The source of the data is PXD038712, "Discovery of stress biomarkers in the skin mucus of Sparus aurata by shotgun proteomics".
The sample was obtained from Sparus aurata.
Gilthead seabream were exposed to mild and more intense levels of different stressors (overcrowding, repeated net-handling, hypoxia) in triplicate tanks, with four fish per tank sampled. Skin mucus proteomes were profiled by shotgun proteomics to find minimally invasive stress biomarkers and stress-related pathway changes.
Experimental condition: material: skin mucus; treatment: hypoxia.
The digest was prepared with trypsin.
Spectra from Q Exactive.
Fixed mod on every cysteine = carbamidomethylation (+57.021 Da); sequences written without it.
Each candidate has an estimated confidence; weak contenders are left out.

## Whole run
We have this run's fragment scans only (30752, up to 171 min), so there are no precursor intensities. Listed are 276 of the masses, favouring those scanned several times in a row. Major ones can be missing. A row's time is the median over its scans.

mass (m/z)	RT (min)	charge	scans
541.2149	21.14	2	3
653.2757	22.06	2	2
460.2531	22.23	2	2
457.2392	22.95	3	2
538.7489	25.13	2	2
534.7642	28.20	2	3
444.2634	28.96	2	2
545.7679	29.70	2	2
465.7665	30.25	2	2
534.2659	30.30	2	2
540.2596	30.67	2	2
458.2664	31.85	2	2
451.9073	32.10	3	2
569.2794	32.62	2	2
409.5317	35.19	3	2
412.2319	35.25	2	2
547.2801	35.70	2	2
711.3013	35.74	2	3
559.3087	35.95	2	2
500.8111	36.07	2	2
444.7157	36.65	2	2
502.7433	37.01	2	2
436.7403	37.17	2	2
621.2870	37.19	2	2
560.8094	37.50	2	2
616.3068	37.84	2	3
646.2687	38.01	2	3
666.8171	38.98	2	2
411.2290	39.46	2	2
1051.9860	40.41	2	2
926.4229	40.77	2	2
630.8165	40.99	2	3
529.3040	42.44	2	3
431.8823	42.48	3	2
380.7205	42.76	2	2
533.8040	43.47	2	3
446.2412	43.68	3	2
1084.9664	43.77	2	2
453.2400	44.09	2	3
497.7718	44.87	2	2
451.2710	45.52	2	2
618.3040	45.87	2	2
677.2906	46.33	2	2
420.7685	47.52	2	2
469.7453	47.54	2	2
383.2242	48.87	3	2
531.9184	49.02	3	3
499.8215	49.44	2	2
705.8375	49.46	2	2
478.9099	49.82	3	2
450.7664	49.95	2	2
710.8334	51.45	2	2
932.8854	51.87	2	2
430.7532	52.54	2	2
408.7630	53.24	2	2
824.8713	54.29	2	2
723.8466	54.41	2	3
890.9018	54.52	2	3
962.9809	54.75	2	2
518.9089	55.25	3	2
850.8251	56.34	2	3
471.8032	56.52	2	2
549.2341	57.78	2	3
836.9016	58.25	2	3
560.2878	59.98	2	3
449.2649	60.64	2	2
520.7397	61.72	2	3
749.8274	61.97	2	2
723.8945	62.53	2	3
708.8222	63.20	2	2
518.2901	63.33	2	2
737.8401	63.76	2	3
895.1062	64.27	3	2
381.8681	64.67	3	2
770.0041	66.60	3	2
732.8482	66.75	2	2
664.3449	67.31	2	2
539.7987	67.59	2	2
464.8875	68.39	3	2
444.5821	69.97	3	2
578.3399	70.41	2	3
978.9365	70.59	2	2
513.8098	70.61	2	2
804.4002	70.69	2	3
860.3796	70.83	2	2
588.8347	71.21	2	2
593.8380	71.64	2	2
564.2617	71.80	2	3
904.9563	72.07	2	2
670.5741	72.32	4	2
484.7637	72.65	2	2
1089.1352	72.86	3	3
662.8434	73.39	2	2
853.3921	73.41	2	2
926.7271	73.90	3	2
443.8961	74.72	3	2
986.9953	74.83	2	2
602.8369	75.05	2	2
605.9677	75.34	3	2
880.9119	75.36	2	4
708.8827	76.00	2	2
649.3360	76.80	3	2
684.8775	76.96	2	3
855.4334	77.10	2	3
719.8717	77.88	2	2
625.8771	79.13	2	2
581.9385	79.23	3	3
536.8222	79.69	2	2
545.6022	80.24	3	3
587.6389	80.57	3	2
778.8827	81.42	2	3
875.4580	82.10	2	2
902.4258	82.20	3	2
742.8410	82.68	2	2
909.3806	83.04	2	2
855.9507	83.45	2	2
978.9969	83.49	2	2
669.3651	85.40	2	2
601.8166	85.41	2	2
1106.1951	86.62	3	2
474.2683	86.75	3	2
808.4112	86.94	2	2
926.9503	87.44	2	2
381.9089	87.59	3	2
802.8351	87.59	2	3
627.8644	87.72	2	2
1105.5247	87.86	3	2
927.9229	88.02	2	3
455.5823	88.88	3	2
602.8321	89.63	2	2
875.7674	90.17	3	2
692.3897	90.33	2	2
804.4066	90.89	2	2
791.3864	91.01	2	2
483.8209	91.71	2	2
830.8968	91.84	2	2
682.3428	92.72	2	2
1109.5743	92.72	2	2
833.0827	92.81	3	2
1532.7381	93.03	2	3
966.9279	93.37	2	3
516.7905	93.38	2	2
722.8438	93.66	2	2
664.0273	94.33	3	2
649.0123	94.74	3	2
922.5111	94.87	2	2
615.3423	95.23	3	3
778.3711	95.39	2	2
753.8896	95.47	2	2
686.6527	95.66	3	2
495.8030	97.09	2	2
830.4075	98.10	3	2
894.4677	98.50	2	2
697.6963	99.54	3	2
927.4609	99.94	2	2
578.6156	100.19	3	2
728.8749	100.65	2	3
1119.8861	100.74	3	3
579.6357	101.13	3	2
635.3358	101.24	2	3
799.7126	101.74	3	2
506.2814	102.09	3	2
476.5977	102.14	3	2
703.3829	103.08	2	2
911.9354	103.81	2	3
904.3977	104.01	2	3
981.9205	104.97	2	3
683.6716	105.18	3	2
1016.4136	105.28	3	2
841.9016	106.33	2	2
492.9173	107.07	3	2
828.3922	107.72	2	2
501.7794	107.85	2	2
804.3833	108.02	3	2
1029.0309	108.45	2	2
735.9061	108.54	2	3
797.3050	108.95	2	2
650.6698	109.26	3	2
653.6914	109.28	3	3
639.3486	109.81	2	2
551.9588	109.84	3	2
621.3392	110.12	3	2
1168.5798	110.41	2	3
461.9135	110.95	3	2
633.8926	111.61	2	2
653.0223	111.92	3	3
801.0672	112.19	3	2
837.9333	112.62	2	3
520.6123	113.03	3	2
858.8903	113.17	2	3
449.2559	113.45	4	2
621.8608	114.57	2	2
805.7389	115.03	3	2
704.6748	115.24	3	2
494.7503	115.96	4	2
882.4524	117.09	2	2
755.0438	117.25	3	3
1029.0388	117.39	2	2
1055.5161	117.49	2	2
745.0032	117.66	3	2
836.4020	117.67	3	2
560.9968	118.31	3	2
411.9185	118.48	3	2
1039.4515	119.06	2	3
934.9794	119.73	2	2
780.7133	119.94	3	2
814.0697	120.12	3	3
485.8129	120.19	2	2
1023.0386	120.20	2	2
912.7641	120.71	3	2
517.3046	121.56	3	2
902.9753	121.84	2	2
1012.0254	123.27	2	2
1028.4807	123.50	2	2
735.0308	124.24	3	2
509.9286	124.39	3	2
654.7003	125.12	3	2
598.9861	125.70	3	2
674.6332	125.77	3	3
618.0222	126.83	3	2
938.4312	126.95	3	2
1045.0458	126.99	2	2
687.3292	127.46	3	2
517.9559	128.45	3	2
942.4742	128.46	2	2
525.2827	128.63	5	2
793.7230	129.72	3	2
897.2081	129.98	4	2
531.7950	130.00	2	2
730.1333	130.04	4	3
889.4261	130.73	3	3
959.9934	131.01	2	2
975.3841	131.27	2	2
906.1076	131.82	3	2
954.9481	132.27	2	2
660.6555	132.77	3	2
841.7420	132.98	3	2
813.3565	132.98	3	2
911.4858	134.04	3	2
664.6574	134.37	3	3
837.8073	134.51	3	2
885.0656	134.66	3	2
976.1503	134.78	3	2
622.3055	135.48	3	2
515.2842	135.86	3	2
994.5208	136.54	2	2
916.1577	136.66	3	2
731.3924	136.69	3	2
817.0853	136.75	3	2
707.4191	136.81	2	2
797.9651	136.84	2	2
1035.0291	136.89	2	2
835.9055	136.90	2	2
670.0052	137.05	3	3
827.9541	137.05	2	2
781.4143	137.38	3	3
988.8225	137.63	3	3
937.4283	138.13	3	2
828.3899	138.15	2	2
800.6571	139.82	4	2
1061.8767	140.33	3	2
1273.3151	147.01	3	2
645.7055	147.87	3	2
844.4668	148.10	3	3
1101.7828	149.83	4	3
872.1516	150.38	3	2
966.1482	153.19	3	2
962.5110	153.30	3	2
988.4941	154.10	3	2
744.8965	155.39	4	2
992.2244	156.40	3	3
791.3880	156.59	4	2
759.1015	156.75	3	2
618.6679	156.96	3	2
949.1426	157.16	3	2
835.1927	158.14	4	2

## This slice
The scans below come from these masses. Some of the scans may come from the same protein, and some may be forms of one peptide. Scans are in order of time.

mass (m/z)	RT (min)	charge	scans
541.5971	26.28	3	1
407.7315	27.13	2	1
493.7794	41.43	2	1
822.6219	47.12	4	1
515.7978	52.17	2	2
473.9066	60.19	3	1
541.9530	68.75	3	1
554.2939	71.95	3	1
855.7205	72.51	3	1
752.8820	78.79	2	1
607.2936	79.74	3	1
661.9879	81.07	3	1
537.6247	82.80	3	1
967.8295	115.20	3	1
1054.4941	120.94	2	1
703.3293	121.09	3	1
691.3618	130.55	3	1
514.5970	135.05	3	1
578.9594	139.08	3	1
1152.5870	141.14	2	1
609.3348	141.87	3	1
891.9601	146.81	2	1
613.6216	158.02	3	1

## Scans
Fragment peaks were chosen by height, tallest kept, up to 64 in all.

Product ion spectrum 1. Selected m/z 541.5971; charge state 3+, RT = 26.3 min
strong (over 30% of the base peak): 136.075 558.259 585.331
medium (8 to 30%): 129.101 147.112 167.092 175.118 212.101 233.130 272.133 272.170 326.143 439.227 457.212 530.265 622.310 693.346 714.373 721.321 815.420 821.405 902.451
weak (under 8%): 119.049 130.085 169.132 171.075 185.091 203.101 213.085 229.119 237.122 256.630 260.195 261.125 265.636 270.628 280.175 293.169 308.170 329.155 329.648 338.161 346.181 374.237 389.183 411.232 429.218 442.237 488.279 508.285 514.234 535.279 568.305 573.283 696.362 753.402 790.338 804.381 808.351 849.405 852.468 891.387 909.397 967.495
Proposed sequence: RN[Deamidated]GQTYSTEPNNLK (0.90)
Source protein: Large ribosomal subunit protein eL28 (RPL28, A0A671XNM6)
Marked peaks:
147.112,y1
260.195,y2
374.237,y3
488.279,y4
585.331,y5
293.169,y5²⁺
714.373,y6
815.420,y7
902.451,y8
272.133,b2
329.155,b3
457.212,b4
558.259,b5
721.321,b6
808.351,b7
909.397,b8
129.101,y1-H2O
130.085,y1-NH3
568.305,y5-NH3
696.362,y6-H2O
270.628,b5-H2O²⁺
790.338,b7-H2O
891.387,b8-H2O
429.218,a4
530.265,a5
212.101,internal-PN
326.143,internal-PNN
439.227,internal-PNNL
136.075,imm. Y

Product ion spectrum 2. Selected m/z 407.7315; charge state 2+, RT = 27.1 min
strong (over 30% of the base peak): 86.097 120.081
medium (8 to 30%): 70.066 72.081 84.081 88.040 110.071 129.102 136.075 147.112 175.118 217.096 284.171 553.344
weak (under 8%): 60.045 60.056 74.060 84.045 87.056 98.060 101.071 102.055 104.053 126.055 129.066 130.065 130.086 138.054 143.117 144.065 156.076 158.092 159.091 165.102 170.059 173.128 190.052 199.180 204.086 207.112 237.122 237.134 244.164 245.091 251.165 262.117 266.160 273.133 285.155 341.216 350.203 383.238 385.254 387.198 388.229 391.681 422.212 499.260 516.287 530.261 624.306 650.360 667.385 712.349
Proposed sequence: FNGLVHK (0.99)
Source protein: Large ribosomal subunit protein eL28 (RPL28, A0A671XNM6)
Marked peaks:
147.112,y1
284.171,y2
383.238,y3
553.344,y5
667.385,y6
262.117,b2
129.102,y1-H2O
130.086,y1-NH3
266.160,y2-H2O
650.360,y6-NH3
245.091,b2-NH3
237.134,internal-VH
285.155,internal-NGL
72.081,imm. V
84.081,imm. K-NH3
86.097,imm. L/I
87.056,imm. N
110.071,imm. H
120.081,imm. F

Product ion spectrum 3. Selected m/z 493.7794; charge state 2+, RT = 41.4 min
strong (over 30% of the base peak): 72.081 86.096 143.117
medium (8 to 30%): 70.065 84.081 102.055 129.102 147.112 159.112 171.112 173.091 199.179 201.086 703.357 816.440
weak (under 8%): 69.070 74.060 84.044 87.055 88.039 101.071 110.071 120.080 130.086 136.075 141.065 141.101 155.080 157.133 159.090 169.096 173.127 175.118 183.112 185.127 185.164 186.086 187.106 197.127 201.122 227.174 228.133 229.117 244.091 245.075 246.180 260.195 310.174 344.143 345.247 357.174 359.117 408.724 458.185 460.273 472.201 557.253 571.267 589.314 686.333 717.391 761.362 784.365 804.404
Proposed sequence: AVINEDVVK (0.99)
Source protein: Hydroxysteroid dehydrogenase-like protein 2 (HSDL2, A0A671W370)
Marked peaks:
147.112,y1
246.180,y2
345.247,y3
460.273,y4
589.314,y5
703.357,y6
816.440,y7
408.724,y7²⁺
171.112,b2
129.102,y1-H2O
130.086,y1-NH3
686.333,y6-NH3
143.117,a2
228.133,internal-IN
244.091,internal-NE
245.075,internal-ED
344.143,internal-EDV
357.174,internal-INE
359.117,internal-NED
458.185,internal-NEDV
472.201,internal-INED
72.081,imm. V
84.044,imm. E-H2O
84.081,imm. K-NH3
86.096,imm. L/I
87.055,imm. N
88.039,imm. D
102.055,imm. E

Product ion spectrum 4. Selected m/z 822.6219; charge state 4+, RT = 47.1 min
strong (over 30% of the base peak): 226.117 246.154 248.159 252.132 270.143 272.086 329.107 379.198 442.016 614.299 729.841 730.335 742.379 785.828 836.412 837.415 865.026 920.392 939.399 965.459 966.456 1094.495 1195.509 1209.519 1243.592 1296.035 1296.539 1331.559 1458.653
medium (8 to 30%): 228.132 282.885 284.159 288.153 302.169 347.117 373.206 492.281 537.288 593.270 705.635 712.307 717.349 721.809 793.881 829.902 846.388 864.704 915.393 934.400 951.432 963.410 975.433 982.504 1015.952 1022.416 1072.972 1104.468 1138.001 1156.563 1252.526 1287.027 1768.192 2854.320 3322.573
Proposed sequence: VSTLAGPASDDENEDEAKPEKEEEVQEDAR (0.99)
Source protein: E3 ubiquitin-protein ligase (HECTD1, A0A671UDV7)
Marked peaks:
246.154,y2
717.349,y6
846.388,y7
975.433,y8
1104.468,y9
1458.653,y12
729.841,y12²⁺
793.881,y13²⁺
951.432,y16²⁺
1015.952,y17²⁺
1072.972,y18²⁺
1252.526,y21²⁺
1296.035,y22²⁺
1331.559,y23²⁺
920.392,y24³⁺
939.399,y25³⁺
288.153,b3
915.393,b18²⁺
1287.027,y22-H2O²⁺
270.143,b3-H2O
226.117,internal-AGP
284.159,internal-STL-H2O
302.169,internal-STL
373.206,internal-STLA
1296.539,y22²⁺ iso1
Looks chimeric with: DSSGSDEETENLMTK (2+, m/z 821.84): y2 248.159, b4 347.117, y3 379.198, y4 492.281, y7 836.412, y8 965.459, y9 1094.495, y10 1209.519

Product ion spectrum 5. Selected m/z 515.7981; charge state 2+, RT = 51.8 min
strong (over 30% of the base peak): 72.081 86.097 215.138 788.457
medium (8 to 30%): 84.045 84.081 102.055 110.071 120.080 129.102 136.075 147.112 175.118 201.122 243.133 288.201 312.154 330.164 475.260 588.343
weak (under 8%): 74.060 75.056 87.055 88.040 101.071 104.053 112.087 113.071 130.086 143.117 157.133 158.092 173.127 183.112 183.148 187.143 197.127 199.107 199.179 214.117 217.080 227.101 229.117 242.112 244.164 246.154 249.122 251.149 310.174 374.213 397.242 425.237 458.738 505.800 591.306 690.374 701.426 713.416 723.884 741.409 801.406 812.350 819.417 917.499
Proposed sequence: LESLITQAR (0.99)
Source protein: Signal recognition particle subunit SRP68 (SRP68, A0A671YGS2)
Marked peaks:
175.118,y1
246.154,y2
374.213,y3
475.260,y4
588.343,y5
701.426,y6
788.457,y7
917.499,y8
243.133,b2
330.164,b3
158.092,y1-NH3
312.154,b3-H2O
425.237,b4-H2O
215.138,a2
173.127,internal-SL-CO
183.112,internal-SL-H2O
201.122,internal-SL
217.080,internal-ES
74.060,imm. T
84.045,imm. E-H2O
86.097,imm. L/I
101.071,imm. Q
102.055,imm. E
112.087,imm. R-NH3

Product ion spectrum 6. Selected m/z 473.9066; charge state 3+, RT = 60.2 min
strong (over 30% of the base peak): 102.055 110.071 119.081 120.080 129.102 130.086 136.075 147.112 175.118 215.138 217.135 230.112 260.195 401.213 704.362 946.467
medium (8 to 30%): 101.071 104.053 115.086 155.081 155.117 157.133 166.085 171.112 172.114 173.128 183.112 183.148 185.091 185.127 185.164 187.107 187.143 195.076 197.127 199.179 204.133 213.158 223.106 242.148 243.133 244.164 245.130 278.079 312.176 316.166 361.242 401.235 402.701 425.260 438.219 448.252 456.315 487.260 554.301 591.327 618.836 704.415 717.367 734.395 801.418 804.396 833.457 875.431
Proposed sequence: TQMLAASYELHR (0.99)
Source protein: Spectrin beta chain (SPTBN2, A0A671YL46)
Marked peaks:
175.118,y1
312.176,y2
425.260,y3
554.301,y4
717.367,y5
804.396,y6
402.701,y6²⁺
875.431,y7
438.219,y7²⁺
946.467,y8
230.112,b2
316.166,internal-MLA
101.071,imm. Q
102.055,imm. E
104.053,imm. M
110.071,imm. H
136.075,imm. Y

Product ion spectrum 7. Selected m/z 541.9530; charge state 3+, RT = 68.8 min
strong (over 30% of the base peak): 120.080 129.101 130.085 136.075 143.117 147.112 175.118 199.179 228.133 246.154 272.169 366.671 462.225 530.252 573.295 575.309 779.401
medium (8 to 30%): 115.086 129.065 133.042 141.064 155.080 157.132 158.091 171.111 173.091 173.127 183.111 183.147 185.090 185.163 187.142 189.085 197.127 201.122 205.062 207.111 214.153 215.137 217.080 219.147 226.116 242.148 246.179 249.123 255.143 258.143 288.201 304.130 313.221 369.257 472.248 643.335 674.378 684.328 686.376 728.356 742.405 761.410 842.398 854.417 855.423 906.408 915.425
Proposed sequence: QLQQHDLSVLSEAR (0.99)
Source protein: Apolipoprotein L3-like (LOC115579378, A0A671W5V7)
Marked peaks:
175.118,y1
246.154,y2
462.225,y4
575.309,y5
674.378,y6
761.410,y7
242.148,b2
158.091,y1-NH3
366.671,b6-H2O²⁺
573.295,b10-NH3²⁺
214.153,a2

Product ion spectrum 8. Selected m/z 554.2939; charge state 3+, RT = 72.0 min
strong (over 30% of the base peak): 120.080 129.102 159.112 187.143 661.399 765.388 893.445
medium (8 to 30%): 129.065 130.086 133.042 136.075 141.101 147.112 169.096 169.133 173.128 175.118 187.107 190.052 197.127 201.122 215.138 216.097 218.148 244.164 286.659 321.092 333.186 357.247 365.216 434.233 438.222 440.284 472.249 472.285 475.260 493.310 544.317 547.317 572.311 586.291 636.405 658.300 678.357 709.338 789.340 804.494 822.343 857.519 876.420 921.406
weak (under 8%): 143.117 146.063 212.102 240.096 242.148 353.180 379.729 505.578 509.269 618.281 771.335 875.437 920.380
Proposed sequence: RVTDNFSNLQEPLK (0.90)
Source protein: Spectrin beta chain (SPTBN2, A0A671YL46)
Marked peaks:
147.112,y1
357.247,y3
472.249,b4
586.291,b5
129.102,y1-H2O
130.086,y1-NH3
120.080,b2-NH3²⁺

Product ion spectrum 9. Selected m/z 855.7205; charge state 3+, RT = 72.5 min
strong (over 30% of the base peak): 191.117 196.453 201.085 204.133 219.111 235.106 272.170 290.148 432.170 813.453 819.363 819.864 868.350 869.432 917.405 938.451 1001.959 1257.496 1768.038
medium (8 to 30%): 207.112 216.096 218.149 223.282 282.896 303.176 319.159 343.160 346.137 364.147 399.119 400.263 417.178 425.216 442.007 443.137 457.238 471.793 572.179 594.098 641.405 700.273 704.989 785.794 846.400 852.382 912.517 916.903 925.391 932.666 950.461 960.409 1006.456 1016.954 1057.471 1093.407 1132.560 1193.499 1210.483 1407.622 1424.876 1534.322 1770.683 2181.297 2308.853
Proposed sequence: EAYAQGLESEEDEDSVGDQIKPR (0.90)
Source protein: Inositol 1,4,5-trisphosphate receptor (ITPR2, A0A671WYY8)
Marked peaks:
272.170,y2
400.263,y3
641.405,y5
813.453,y7
912.517,y8
852.382,y15²⁺
916.903,y16²⁺
1001.959,y18²⁺
201.085,b2
364.147,b3
1057.471,y19-NH3²⁺
346.137,b3-H2O
417.178,b4-H2O
917.405,y16²⁺ iso1

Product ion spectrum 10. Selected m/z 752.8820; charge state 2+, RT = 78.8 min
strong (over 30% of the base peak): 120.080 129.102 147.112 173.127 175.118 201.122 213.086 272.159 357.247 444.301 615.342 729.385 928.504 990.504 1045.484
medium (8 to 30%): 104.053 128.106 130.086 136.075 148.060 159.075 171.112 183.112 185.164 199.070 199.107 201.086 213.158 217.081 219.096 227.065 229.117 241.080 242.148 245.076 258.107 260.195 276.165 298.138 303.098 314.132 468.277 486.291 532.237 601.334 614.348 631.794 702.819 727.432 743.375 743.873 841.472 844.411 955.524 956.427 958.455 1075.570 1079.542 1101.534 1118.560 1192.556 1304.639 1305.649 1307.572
Proposed sequence: VTDNFSNLQEPLK (0.90)
Source protein: Spectrin beta chain (SPTBN2, A0A671YL46)
Marked peaks:
147.112,y1
260.195,y2
357.247,y3
486.291,y4
614.348,y5
727.432,y6
841.472,y7
928.504,y8
1075.570,y9
1304.639,y11
201.122,b2
129.102,y1-H2O
130.086,y1-NH3
468.277,y4-H2O
183.112,b2-H2O
298.138,b3-H2O
173.127,a2
743.873,precursor-H2O²⁺
120.080,imm. F
1305.649,y11 iso1
Looks chimeric with: TPDFSNDNPLETR (2+, m/z 753.35): y1 175.118, b2 199.107, y2 276.165, b3 314.132, y5 615.342, y6 729.385, y7 844.411, y8 958.455, y9 1045.484, y10 1192.556, y11 1307.572

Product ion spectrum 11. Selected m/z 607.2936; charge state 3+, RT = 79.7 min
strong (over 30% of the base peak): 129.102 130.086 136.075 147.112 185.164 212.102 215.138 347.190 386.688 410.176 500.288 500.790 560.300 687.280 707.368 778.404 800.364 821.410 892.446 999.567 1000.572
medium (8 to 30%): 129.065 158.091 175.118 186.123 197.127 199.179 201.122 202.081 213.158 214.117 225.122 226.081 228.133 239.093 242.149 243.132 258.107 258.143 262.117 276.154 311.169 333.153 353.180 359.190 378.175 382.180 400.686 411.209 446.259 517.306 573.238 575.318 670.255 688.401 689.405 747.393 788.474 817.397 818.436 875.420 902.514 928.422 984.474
Proposed sequence: SNAHYNLQNAFNVAEK (0.99)
Source protein: Spectrin beta chain (SPTBN2, A0A671YL46)
Marked peaks:
147.112,y1
276.154,y2
347.190,y3
446.259,y4
560.300,y5
707.368,y6
778.404,y7
892.446,y8
202.081,b2
410.176,b4
573.238,b5
687.280,b6
800.364,b7
400.686,b7²⁺
928.422,b8
129.102,y1-H2O
130.086,y1-NH3
258.143,y2-H2O
875.420,y8-NH3
670.255,b6-NH3
382.180,a4
186.123,internal-NV-CO
214.117,internal-NV
228.133,internal-NL
242.149,internal-LQ
262.117,internal-FN
333.153,internal-NAF
136.075,imm. Y

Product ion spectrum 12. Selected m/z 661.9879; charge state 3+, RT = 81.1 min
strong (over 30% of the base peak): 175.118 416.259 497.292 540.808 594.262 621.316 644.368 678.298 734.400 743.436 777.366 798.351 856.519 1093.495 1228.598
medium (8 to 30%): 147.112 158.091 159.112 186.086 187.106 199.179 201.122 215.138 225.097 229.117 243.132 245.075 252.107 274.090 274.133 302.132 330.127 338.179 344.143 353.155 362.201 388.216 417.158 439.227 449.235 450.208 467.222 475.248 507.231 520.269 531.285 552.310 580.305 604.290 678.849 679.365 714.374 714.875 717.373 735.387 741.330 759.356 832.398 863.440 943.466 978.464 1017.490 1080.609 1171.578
Proposed sequence: unassigned
A peptide near this m/z would explain some peaks: VSDVDIKGPEIDIESPSGK (3+, m/z 662.34): y1 147.112, b2 187.106, b3 302.132, y4 388.216, y5 475.248, y6 604.290, y7 717.373, y11 1171.578, y12 1228.598

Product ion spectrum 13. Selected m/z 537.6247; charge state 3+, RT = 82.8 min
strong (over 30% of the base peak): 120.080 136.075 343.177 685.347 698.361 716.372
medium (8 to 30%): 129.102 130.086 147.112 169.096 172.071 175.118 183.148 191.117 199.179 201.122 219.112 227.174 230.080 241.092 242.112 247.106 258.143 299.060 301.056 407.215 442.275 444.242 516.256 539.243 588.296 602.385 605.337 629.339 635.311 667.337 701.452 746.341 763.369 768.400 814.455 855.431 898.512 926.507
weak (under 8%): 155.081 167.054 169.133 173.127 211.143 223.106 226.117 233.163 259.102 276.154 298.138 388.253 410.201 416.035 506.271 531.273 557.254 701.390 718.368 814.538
Proposed sequence: IRDMLSPLPGSPAEK (0.99)
Source protein: Biliverdin reductase A (blvra, A0A671UCA6)
Marked peaks:
147.112,y1
276.154,y2
444.242,y4
531.273,y5
588.296,y6
685.347,y7
343.177,y7²⁺
516.256,b4
629.339,b5
716.372,b6
407.215,b7²⁺
926.507,b8
129.102,y1-H2O
130.086,y1-NH3
258.143,y2-H2O
667.337,y7-H2O
698.361,b6-H2O
898.512,a8
242.112,internal-PGS
298.138,internal-PAE
410.201,internal-PGSPA
539.243,internal-PGSPAE

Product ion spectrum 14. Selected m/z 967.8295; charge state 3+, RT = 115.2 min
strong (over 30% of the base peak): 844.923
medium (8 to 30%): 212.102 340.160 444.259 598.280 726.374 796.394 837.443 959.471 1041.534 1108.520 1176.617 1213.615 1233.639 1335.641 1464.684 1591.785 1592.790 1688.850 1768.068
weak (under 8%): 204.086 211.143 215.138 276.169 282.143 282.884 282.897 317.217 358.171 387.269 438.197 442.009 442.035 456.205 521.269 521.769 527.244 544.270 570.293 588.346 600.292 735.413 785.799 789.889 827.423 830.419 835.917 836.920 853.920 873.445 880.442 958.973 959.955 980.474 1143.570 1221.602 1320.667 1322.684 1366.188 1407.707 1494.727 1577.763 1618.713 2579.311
Proposed sequence: ATPAFKPPSSSAAPPSSSGPIESTFDVIR (0.90)
Source protein: Hydroxysteroid dehydrogenase-like protein 2 (HSDL2, A0A671W370)
Marked peaks:
387.269,y3
837.443,y7
1176.617,y10
1233.639,y11
1320.667,y12
1494.727,y14
1591.785,y15
796.394,y15²⁺
1688.850,y16
844.923,y16²⁺
880.442,y17²⁺
959.471,y19²⁺
1143.570,y23²⁺
1213.615,b13
1407.707,b15
835.917,y16-H2O²⁺
211.143,internal-PI
276.169,internal-FK
282.143,internal-PPS
444.259,internal-PAFK
456.205,internal-PPSSS
527.244,internal-PPSSSA
1592.790,y15 iso1

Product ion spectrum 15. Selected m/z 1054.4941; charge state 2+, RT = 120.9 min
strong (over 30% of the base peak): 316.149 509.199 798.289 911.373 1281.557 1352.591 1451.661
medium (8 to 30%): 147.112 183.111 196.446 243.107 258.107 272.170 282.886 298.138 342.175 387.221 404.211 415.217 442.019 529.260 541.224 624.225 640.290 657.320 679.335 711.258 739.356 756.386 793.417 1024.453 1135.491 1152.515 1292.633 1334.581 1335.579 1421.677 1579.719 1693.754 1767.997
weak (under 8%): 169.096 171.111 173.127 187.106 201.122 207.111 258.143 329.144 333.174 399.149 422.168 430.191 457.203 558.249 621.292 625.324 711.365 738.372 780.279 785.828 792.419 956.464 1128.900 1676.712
Proposed sequence: VTDVNQVAEQLLSSDSCDK (0.99)
Source protein: Spectrin beta chain (SPTBN2, A0A671YL46)
Marked peaks:
147.112,y1
422.168,y3
509.199,y4
624.225,y5
711.258,y6
798.289,y7
911.373,y8
1024.453,y9
1152.515,y10
1281.557,y11
1352.591,y12
1451.661,y13
1579.719,y14
1693.754,y15
201.122,b2
316.149,b3
415.217,b4
529.260,b5
657.320,b6
756.386,b7
956.464,b9
780.279,y7-H2O
1135.491,y10-NH3
1334.581,y12-H2O
1335.579,y12-NH3
183.111,b2-H2O
298.138,b3-H2O
640.290,b6-NH3
738.372,b7-H2O
739.356,b7-NH3
173.127,a2
387.221,a4
243.107,internal-NQ
258.107,internal-EQ
329.144,internal-DVN
342.175,internal-VNQ
430.191,internal-TDVN
457.203,internal-DVNQ
Looks chimeric with: GIQEGTVESDAQVLFQAGEK (2+, m/z 1053.52): b2 171.111, y3 333.174, y4 404.211, y6 679.335, y7 792.419, y12 1292.633, y13 1421.677

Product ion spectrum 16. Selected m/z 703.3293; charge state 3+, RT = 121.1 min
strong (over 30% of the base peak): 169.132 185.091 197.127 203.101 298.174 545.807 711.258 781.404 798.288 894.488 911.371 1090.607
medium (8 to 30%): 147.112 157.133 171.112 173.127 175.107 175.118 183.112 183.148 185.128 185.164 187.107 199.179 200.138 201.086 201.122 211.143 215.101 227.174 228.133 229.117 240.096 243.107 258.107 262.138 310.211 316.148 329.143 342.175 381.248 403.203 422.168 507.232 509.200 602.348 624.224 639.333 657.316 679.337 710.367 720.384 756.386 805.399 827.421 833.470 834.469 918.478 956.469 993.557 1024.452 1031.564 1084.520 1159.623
The same neutral mass as scan 15, at another charge and at about the same time. Recurring here: scan 15's y1, y3, y4, y5, y6, y7, y8 and y9.
Proposed sequence: VTDVNQVAEQLLSSDSCDK (0.99)
Source protein: Spectrin beta chain (SPTBN2, A0A671YL46)
Marked peaks:
147.112,y1
262.138,y2
422.168,y3
509.200,y4
624.224,y5
711.258,y6
798.288,y7
911.371,y8
1024.452,y9
201.122,b2
316.148,b3
657.316,b6
756.386,b7
827.421,b8
956.469,b9
1084.520,b10
183.112,b2-H2O
173.127,a2
329.143,internal-DVN
342.175,internal-VNQ
Looks chimeric with: TTLPVIAATYLDK (2+, m/z 703.40): b2 203.101, y5 639.333, y6 710.367, y7 781.404, y8 894.488, y9 993.557, b10 1031.564, y10 1090.607

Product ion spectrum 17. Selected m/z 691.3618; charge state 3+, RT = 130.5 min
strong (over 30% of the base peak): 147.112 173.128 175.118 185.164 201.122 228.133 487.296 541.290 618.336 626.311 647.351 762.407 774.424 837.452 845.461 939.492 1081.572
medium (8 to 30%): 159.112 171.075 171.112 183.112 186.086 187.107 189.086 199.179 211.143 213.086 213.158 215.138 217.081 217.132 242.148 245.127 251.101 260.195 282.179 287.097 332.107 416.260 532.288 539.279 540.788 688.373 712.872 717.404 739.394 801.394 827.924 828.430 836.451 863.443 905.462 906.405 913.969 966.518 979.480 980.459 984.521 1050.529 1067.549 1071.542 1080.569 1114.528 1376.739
Proposed sequence: VIESTQGLGNDLAGVMALQR (0.98)
Source protein: Spectrin beta chain (SPTBN2, A0A671YL46)
Marked peaks:
175.118,y1
416.260,y3
487.296,y4
618.336,y5
717.404,y6
774.424,y7
845.461,y8
213.158,b2
1114.528,b11
185.164,a2
228.133,internal-GLG
242.148,internal-LAG
287.097,internal-GND

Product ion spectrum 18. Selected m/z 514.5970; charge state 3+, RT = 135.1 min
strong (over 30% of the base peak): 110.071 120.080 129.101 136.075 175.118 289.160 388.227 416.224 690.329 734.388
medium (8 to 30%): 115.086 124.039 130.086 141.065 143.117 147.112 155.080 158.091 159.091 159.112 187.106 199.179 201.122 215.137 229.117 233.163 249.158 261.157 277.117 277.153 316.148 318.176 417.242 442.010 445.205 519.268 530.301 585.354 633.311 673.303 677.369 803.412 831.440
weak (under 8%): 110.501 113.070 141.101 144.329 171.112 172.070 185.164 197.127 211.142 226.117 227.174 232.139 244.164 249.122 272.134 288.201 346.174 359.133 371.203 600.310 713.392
Proposed sequence: LYSVEFLGNMVGGR (0.99)
Source protein: Bleomycin hydrolase (BLMH, A0A671WMG5)
Marked peaks:
175.118,y1
232.139,y2
289.160,y3
388.227,y4
519.268,y5
633.311,y6
690.329,y7
803.412,y8
277.153,b2
158.091,y1-NH3
272.134,y3-NH3
371.203,y4-NH3
673.303,y7-NH3
346.174,b3-H2O
249.158,a2
143.117,internal-LG-CO
159.112,internal-SV-CO
171.112,internal-LG
172.070,internal-GN
187.106,internal-SV
201.122,internal-VE-CO
229.117,internal-VE
233.163,internal-FL-CO
249.122,internal-EF-CO
261.157,internal-FL
277.117,internal-EF
316.148,internal-SVE
120.080,imm. F
136.075,imm. Y
Looks chimeric with: LKWDGLPGFQNLR (3+, m/z 515.28): y2 288.201, y4 530.301, b5 600.310, y5 677.369, b6 713.392, y6 734.388, y7 831.440

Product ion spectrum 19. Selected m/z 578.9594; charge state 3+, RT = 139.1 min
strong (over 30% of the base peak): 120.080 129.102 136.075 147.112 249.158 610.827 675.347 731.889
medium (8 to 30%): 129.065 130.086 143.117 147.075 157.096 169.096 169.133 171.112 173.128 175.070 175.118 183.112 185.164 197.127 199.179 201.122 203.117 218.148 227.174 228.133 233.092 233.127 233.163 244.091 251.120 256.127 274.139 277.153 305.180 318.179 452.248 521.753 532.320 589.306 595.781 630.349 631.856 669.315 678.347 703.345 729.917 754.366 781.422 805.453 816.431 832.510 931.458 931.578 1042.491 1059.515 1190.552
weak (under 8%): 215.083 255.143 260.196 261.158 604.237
Proposed sequence: GAVGLFMQDLNHFSAK (0.99)
Source protein: Biliverdin reductase A (blvra, A0A671UCA6)
Marked peaks:
147.112,y1
218.148,y2
305.180,y3
452.248,y4
589.306,y5
703.345,y6
816.431,y7
931.458,y8
1059.515,y9
1190.552,y10
595.781,y10²⁺
669.315,y11²⁺
754.366,y13²⁺
129.065,b2
228.133,b3
129.102,y1-H2O
130.086,y1-NH3
201.122,y2-NH3
1042.491,y9-NH3
521.753,y9-NH3²⁺
318.179,internal-GLF
120.080,imm. F

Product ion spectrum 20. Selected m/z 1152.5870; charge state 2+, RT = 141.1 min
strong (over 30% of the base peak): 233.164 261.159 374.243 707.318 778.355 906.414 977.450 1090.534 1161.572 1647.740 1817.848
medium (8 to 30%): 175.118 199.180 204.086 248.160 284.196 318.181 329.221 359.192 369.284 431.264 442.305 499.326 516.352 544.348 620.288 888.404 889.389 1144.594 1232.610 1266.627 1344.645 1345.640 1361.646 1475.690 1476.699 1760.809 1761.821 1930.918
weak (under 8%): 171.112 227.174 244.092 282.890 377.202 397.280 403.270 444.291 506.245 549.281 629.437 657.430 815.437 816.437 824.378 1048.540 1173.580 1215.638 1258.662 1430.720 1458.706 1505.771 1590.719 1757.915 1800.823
Proposed sequence: IFLLGLGDNEAAIAQASNEETK (0.99)
Source protein: Signal recognition particle subunit SRP68 (SRP68, A0A671YGS2)
Marked peaks:
248.160,y2
377.202,y3
506.245,y4
620.288,y5
707.318,y6
778.355,y7
906.414,y8
977.450,y9
1090.534,y10
1161.572,y11
1232.610,y12
1361.646,y13
1475.690,y14
1590.719,y15
1647.740,y16
824.378,y16²⁺
1760.809,y17
1817.848,y18
1930.918,y19
261.159,b2
374.243,b3
544.348,b5
657.430,b6
359.192,y3-H2O
888.404,y8-H2O
889.389,y8-NH3
1800.823,y18-NH3
233.164,a2
516.352,a5
629.437,a6
171.112,internal-LG
199.180,internal-LL-CO
227.174,internal-LL
244.092,internal-NE
284.196,internal-LLG
397.280,internal-LLGL
431.264,internal-FLLG
1476.699,y14 iso1
1761.821,y17 iso1

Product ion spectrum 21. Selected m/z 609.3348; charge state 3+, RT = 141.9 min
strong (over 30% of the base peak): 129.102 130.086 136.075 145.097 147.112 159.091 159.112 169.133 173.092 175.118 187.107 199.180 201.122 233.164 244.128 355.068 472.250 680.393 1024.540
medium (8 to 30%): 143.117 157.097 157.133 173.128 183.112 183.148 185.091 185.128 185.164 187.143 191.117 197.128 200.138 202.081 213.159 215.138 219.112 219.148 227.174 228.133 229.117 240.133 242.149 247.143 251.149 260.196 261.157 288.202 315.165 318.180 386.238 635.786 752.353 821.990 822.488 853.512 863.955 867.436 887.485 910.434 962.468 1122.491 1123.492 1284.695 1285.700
Proposed sequence: VSNLQFLHSYLTYIK (0.99)
Source protein: Signal recognition particle subunit SRP68 (SRP68, A0A671YGS2)
Marked peaks:
147.112,y1
260.196,y2
887.485,y7
1024.540,y8
1284.695,y10
863.955,y14²⁺
187.107,b2
129.102,y1-H2O
130.086,y1-NH3
159.112,a2
315.165,internal-SNL
136.075,imm. Y
1285.700,y10 iso1

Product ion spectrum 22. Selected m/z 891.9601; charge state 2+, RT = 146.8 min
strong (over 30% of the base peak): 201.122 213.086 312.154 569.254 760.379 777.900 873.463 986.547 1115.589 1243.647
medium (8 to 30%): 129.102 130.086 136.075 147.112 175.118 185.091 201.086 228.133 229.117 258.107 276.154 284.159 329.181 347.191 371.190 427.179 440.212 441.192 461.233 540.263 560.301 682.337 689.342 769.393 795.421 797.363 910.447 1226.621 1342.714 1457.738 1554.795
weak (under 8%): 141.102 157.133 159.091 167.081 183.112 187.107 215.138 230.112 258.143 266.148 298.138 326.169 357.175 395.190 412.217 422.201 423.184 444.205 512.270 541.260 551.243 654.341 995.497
Proposed sequence: DLPDVQELIAEVNAEK (0.99)
Source protein: Signal recognition particle subunit SRP68 (SRP68, A0A671YGS2)
Marked peaks:
147.112,y1
276.154,y2
347.191,y3
461.233,y4
560.301,y5
689.342,y6
760.379,y7
873.463,y8
986.547,y9
1115.589,y10
1243.647,y11
1342.714,y12
1457.738,y13
1554.795,y14
777.900,y14²⁺
229.117,b2
326.169,b3
441.192,b4
540.263,b5
797.363,b7
910.447,b8
129.102,y1-H2O
130.086,y1-NH3
258.143,y2-H2O
329.181,y3-H2O
444.205,y4-NH3
1226.621,y11-NH3
769.393,y14-NH3²⁺
423.184,b4-H2O
201.122,a2
512.270,a5
185.091,internal-PD-CO
201.086,internal-AE
213.086,internal-PD
228.133,internal-VQ
230.112,internal-QE-CO
258.107,internal-QE
312.154,internal-PDV
357.175,internal-VQE
371.190,internal-QEL
440.212,internal-PDVQ
569.254,internal-PDVQE
682.337,internal-PDVQEL

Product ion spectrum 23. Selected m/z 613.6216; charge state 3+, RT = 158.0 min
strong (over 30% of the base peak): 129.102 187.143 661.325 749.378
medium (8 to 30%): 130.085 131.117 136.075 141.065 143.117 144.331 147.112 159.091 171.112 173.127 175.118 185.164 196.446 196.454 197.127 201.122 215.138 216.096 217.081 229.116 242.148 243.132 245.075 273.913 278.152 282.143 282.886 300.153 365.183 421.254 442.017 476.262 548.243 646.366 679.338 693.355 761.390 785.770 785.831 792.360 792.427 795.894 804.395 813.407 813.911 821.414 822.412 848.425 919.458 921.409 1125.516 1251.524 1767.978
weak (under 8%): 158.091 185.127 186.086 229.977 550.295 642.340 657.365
Proposed sequence: DELADAVDSMIEEVFR (0.90)
Source protein: Bleomycin hydrolase (BLMH, A0A671WMG5)
Marked peaks:
175.118,y1
421.254,y3
550.295,y4
679.338,y5
792.427,y6
1125.516,y9
245.075,b2
158.091,y1-NH3
661.325,y5-H2O
217.081,a2

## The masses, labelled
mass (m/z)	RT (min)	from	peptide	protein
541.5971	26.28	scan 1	RN[Deamidated]GQTYSTEPNNLK	RPL28
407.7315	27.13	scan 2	FNGLVHK	RPL28
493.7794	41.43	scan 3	AVINEDVVK	HSDL2
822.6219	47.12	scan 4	VSTLAGPASDDENEDEAKPEKEEEVQEDAR	HECTD1
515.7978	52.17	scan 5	LESLITQAR	SRP68
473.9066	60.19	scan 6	TQMLAASYELHR	SPTBN2
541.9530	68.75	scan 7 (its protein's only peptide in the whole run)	QLQQHDLSVLSEAR	Apolipoprotein L3-like (A0A671W5V7) (rests on one peptide)
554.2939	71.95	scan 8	RVTDNFSNLQEPLK	SPTBN2
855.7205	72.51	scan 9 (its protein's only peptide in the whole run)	EAYAQGLESEEDEDSVGDQIKPR	ITPR2 (rests on one peptide)
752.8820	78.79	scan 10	VTDNFSNLQEPLK	SPTBN2
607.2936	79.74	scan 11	SNAHYNLQNAFNVAEK	SPTBN2
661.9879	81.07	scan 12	unknown	-
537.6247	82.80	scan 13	IRDMLSPLPGSPAEK	blvra
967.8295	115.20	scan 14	ATPAFKPPSSSAAPPSSSGPIESTFDVIR	HSDL2
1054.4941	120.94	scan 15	VTDVNQVAEQLLSSDSCDK	SPTBN2
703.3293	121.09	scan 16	VTDVNQVAEQLLSSDSCDK	SPTBN2
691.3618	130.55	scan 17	VIESTQGLGNDLAGVMALQR	SPTBN2
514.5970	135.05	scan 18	LYSVEFLGNMVGGR	BLMH
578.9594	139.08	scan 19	GAVGLFMQDLNHFSAK	blvra
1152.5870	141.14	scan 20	IFLLGLGDNEAAIAQASNEETK	SRP68
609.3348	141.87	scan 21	VSNLQFLHSYLTYIK	SRP68
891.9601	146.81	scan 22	DLPDVQELIAEVNAEK	SRP68
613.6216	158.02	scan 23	DELADAVDSMIEEVFR	BLMH

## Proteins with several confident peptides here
- Scans 1 and 2: 2 peptides of Large ribosomal subunit protein eL28 (RPL28, A0A671XNM6). These scans cover residues 20-33 and 40-46 of its 137 residues.
- Scans 3 and 14: 2 peptides of Hydroxysteroid dehydrogenase-like protein 2 (HSDL2, A0A671W370). These scans cover residues 311-348 of its 440 residues.
- Scans 5, 20, 21 and 22: 4 peptides of Signal recognition particle subunit SRP68 (SRP68, A0A671YGS2). These scans cover residues 245-253, 279-300, 340-354 and 475-490 of its 592 residues.
- Scans 6, 8, 10, 11, 15, 16 and 17: 6 peptides of Spectrin beta chain (SPTBN2, A0A671YL46). These scans cover residues 231-246, 908-926, 980-999, 1465-1478 and 1800-1811 of its 2377 residues.
- Scans 13 and 19: 2 peptides of Biliverdin reductase A (blvra, A0A671UCA6). These scans cover residues 17-31 and 241-256 of its 289 residues.
- Scans 18 and 23: 2 peptides of Bleomycin hydrolase (BLMH, A0A671WMG5). These scans cover residues 202-217 and 282-295 of its 452 residues.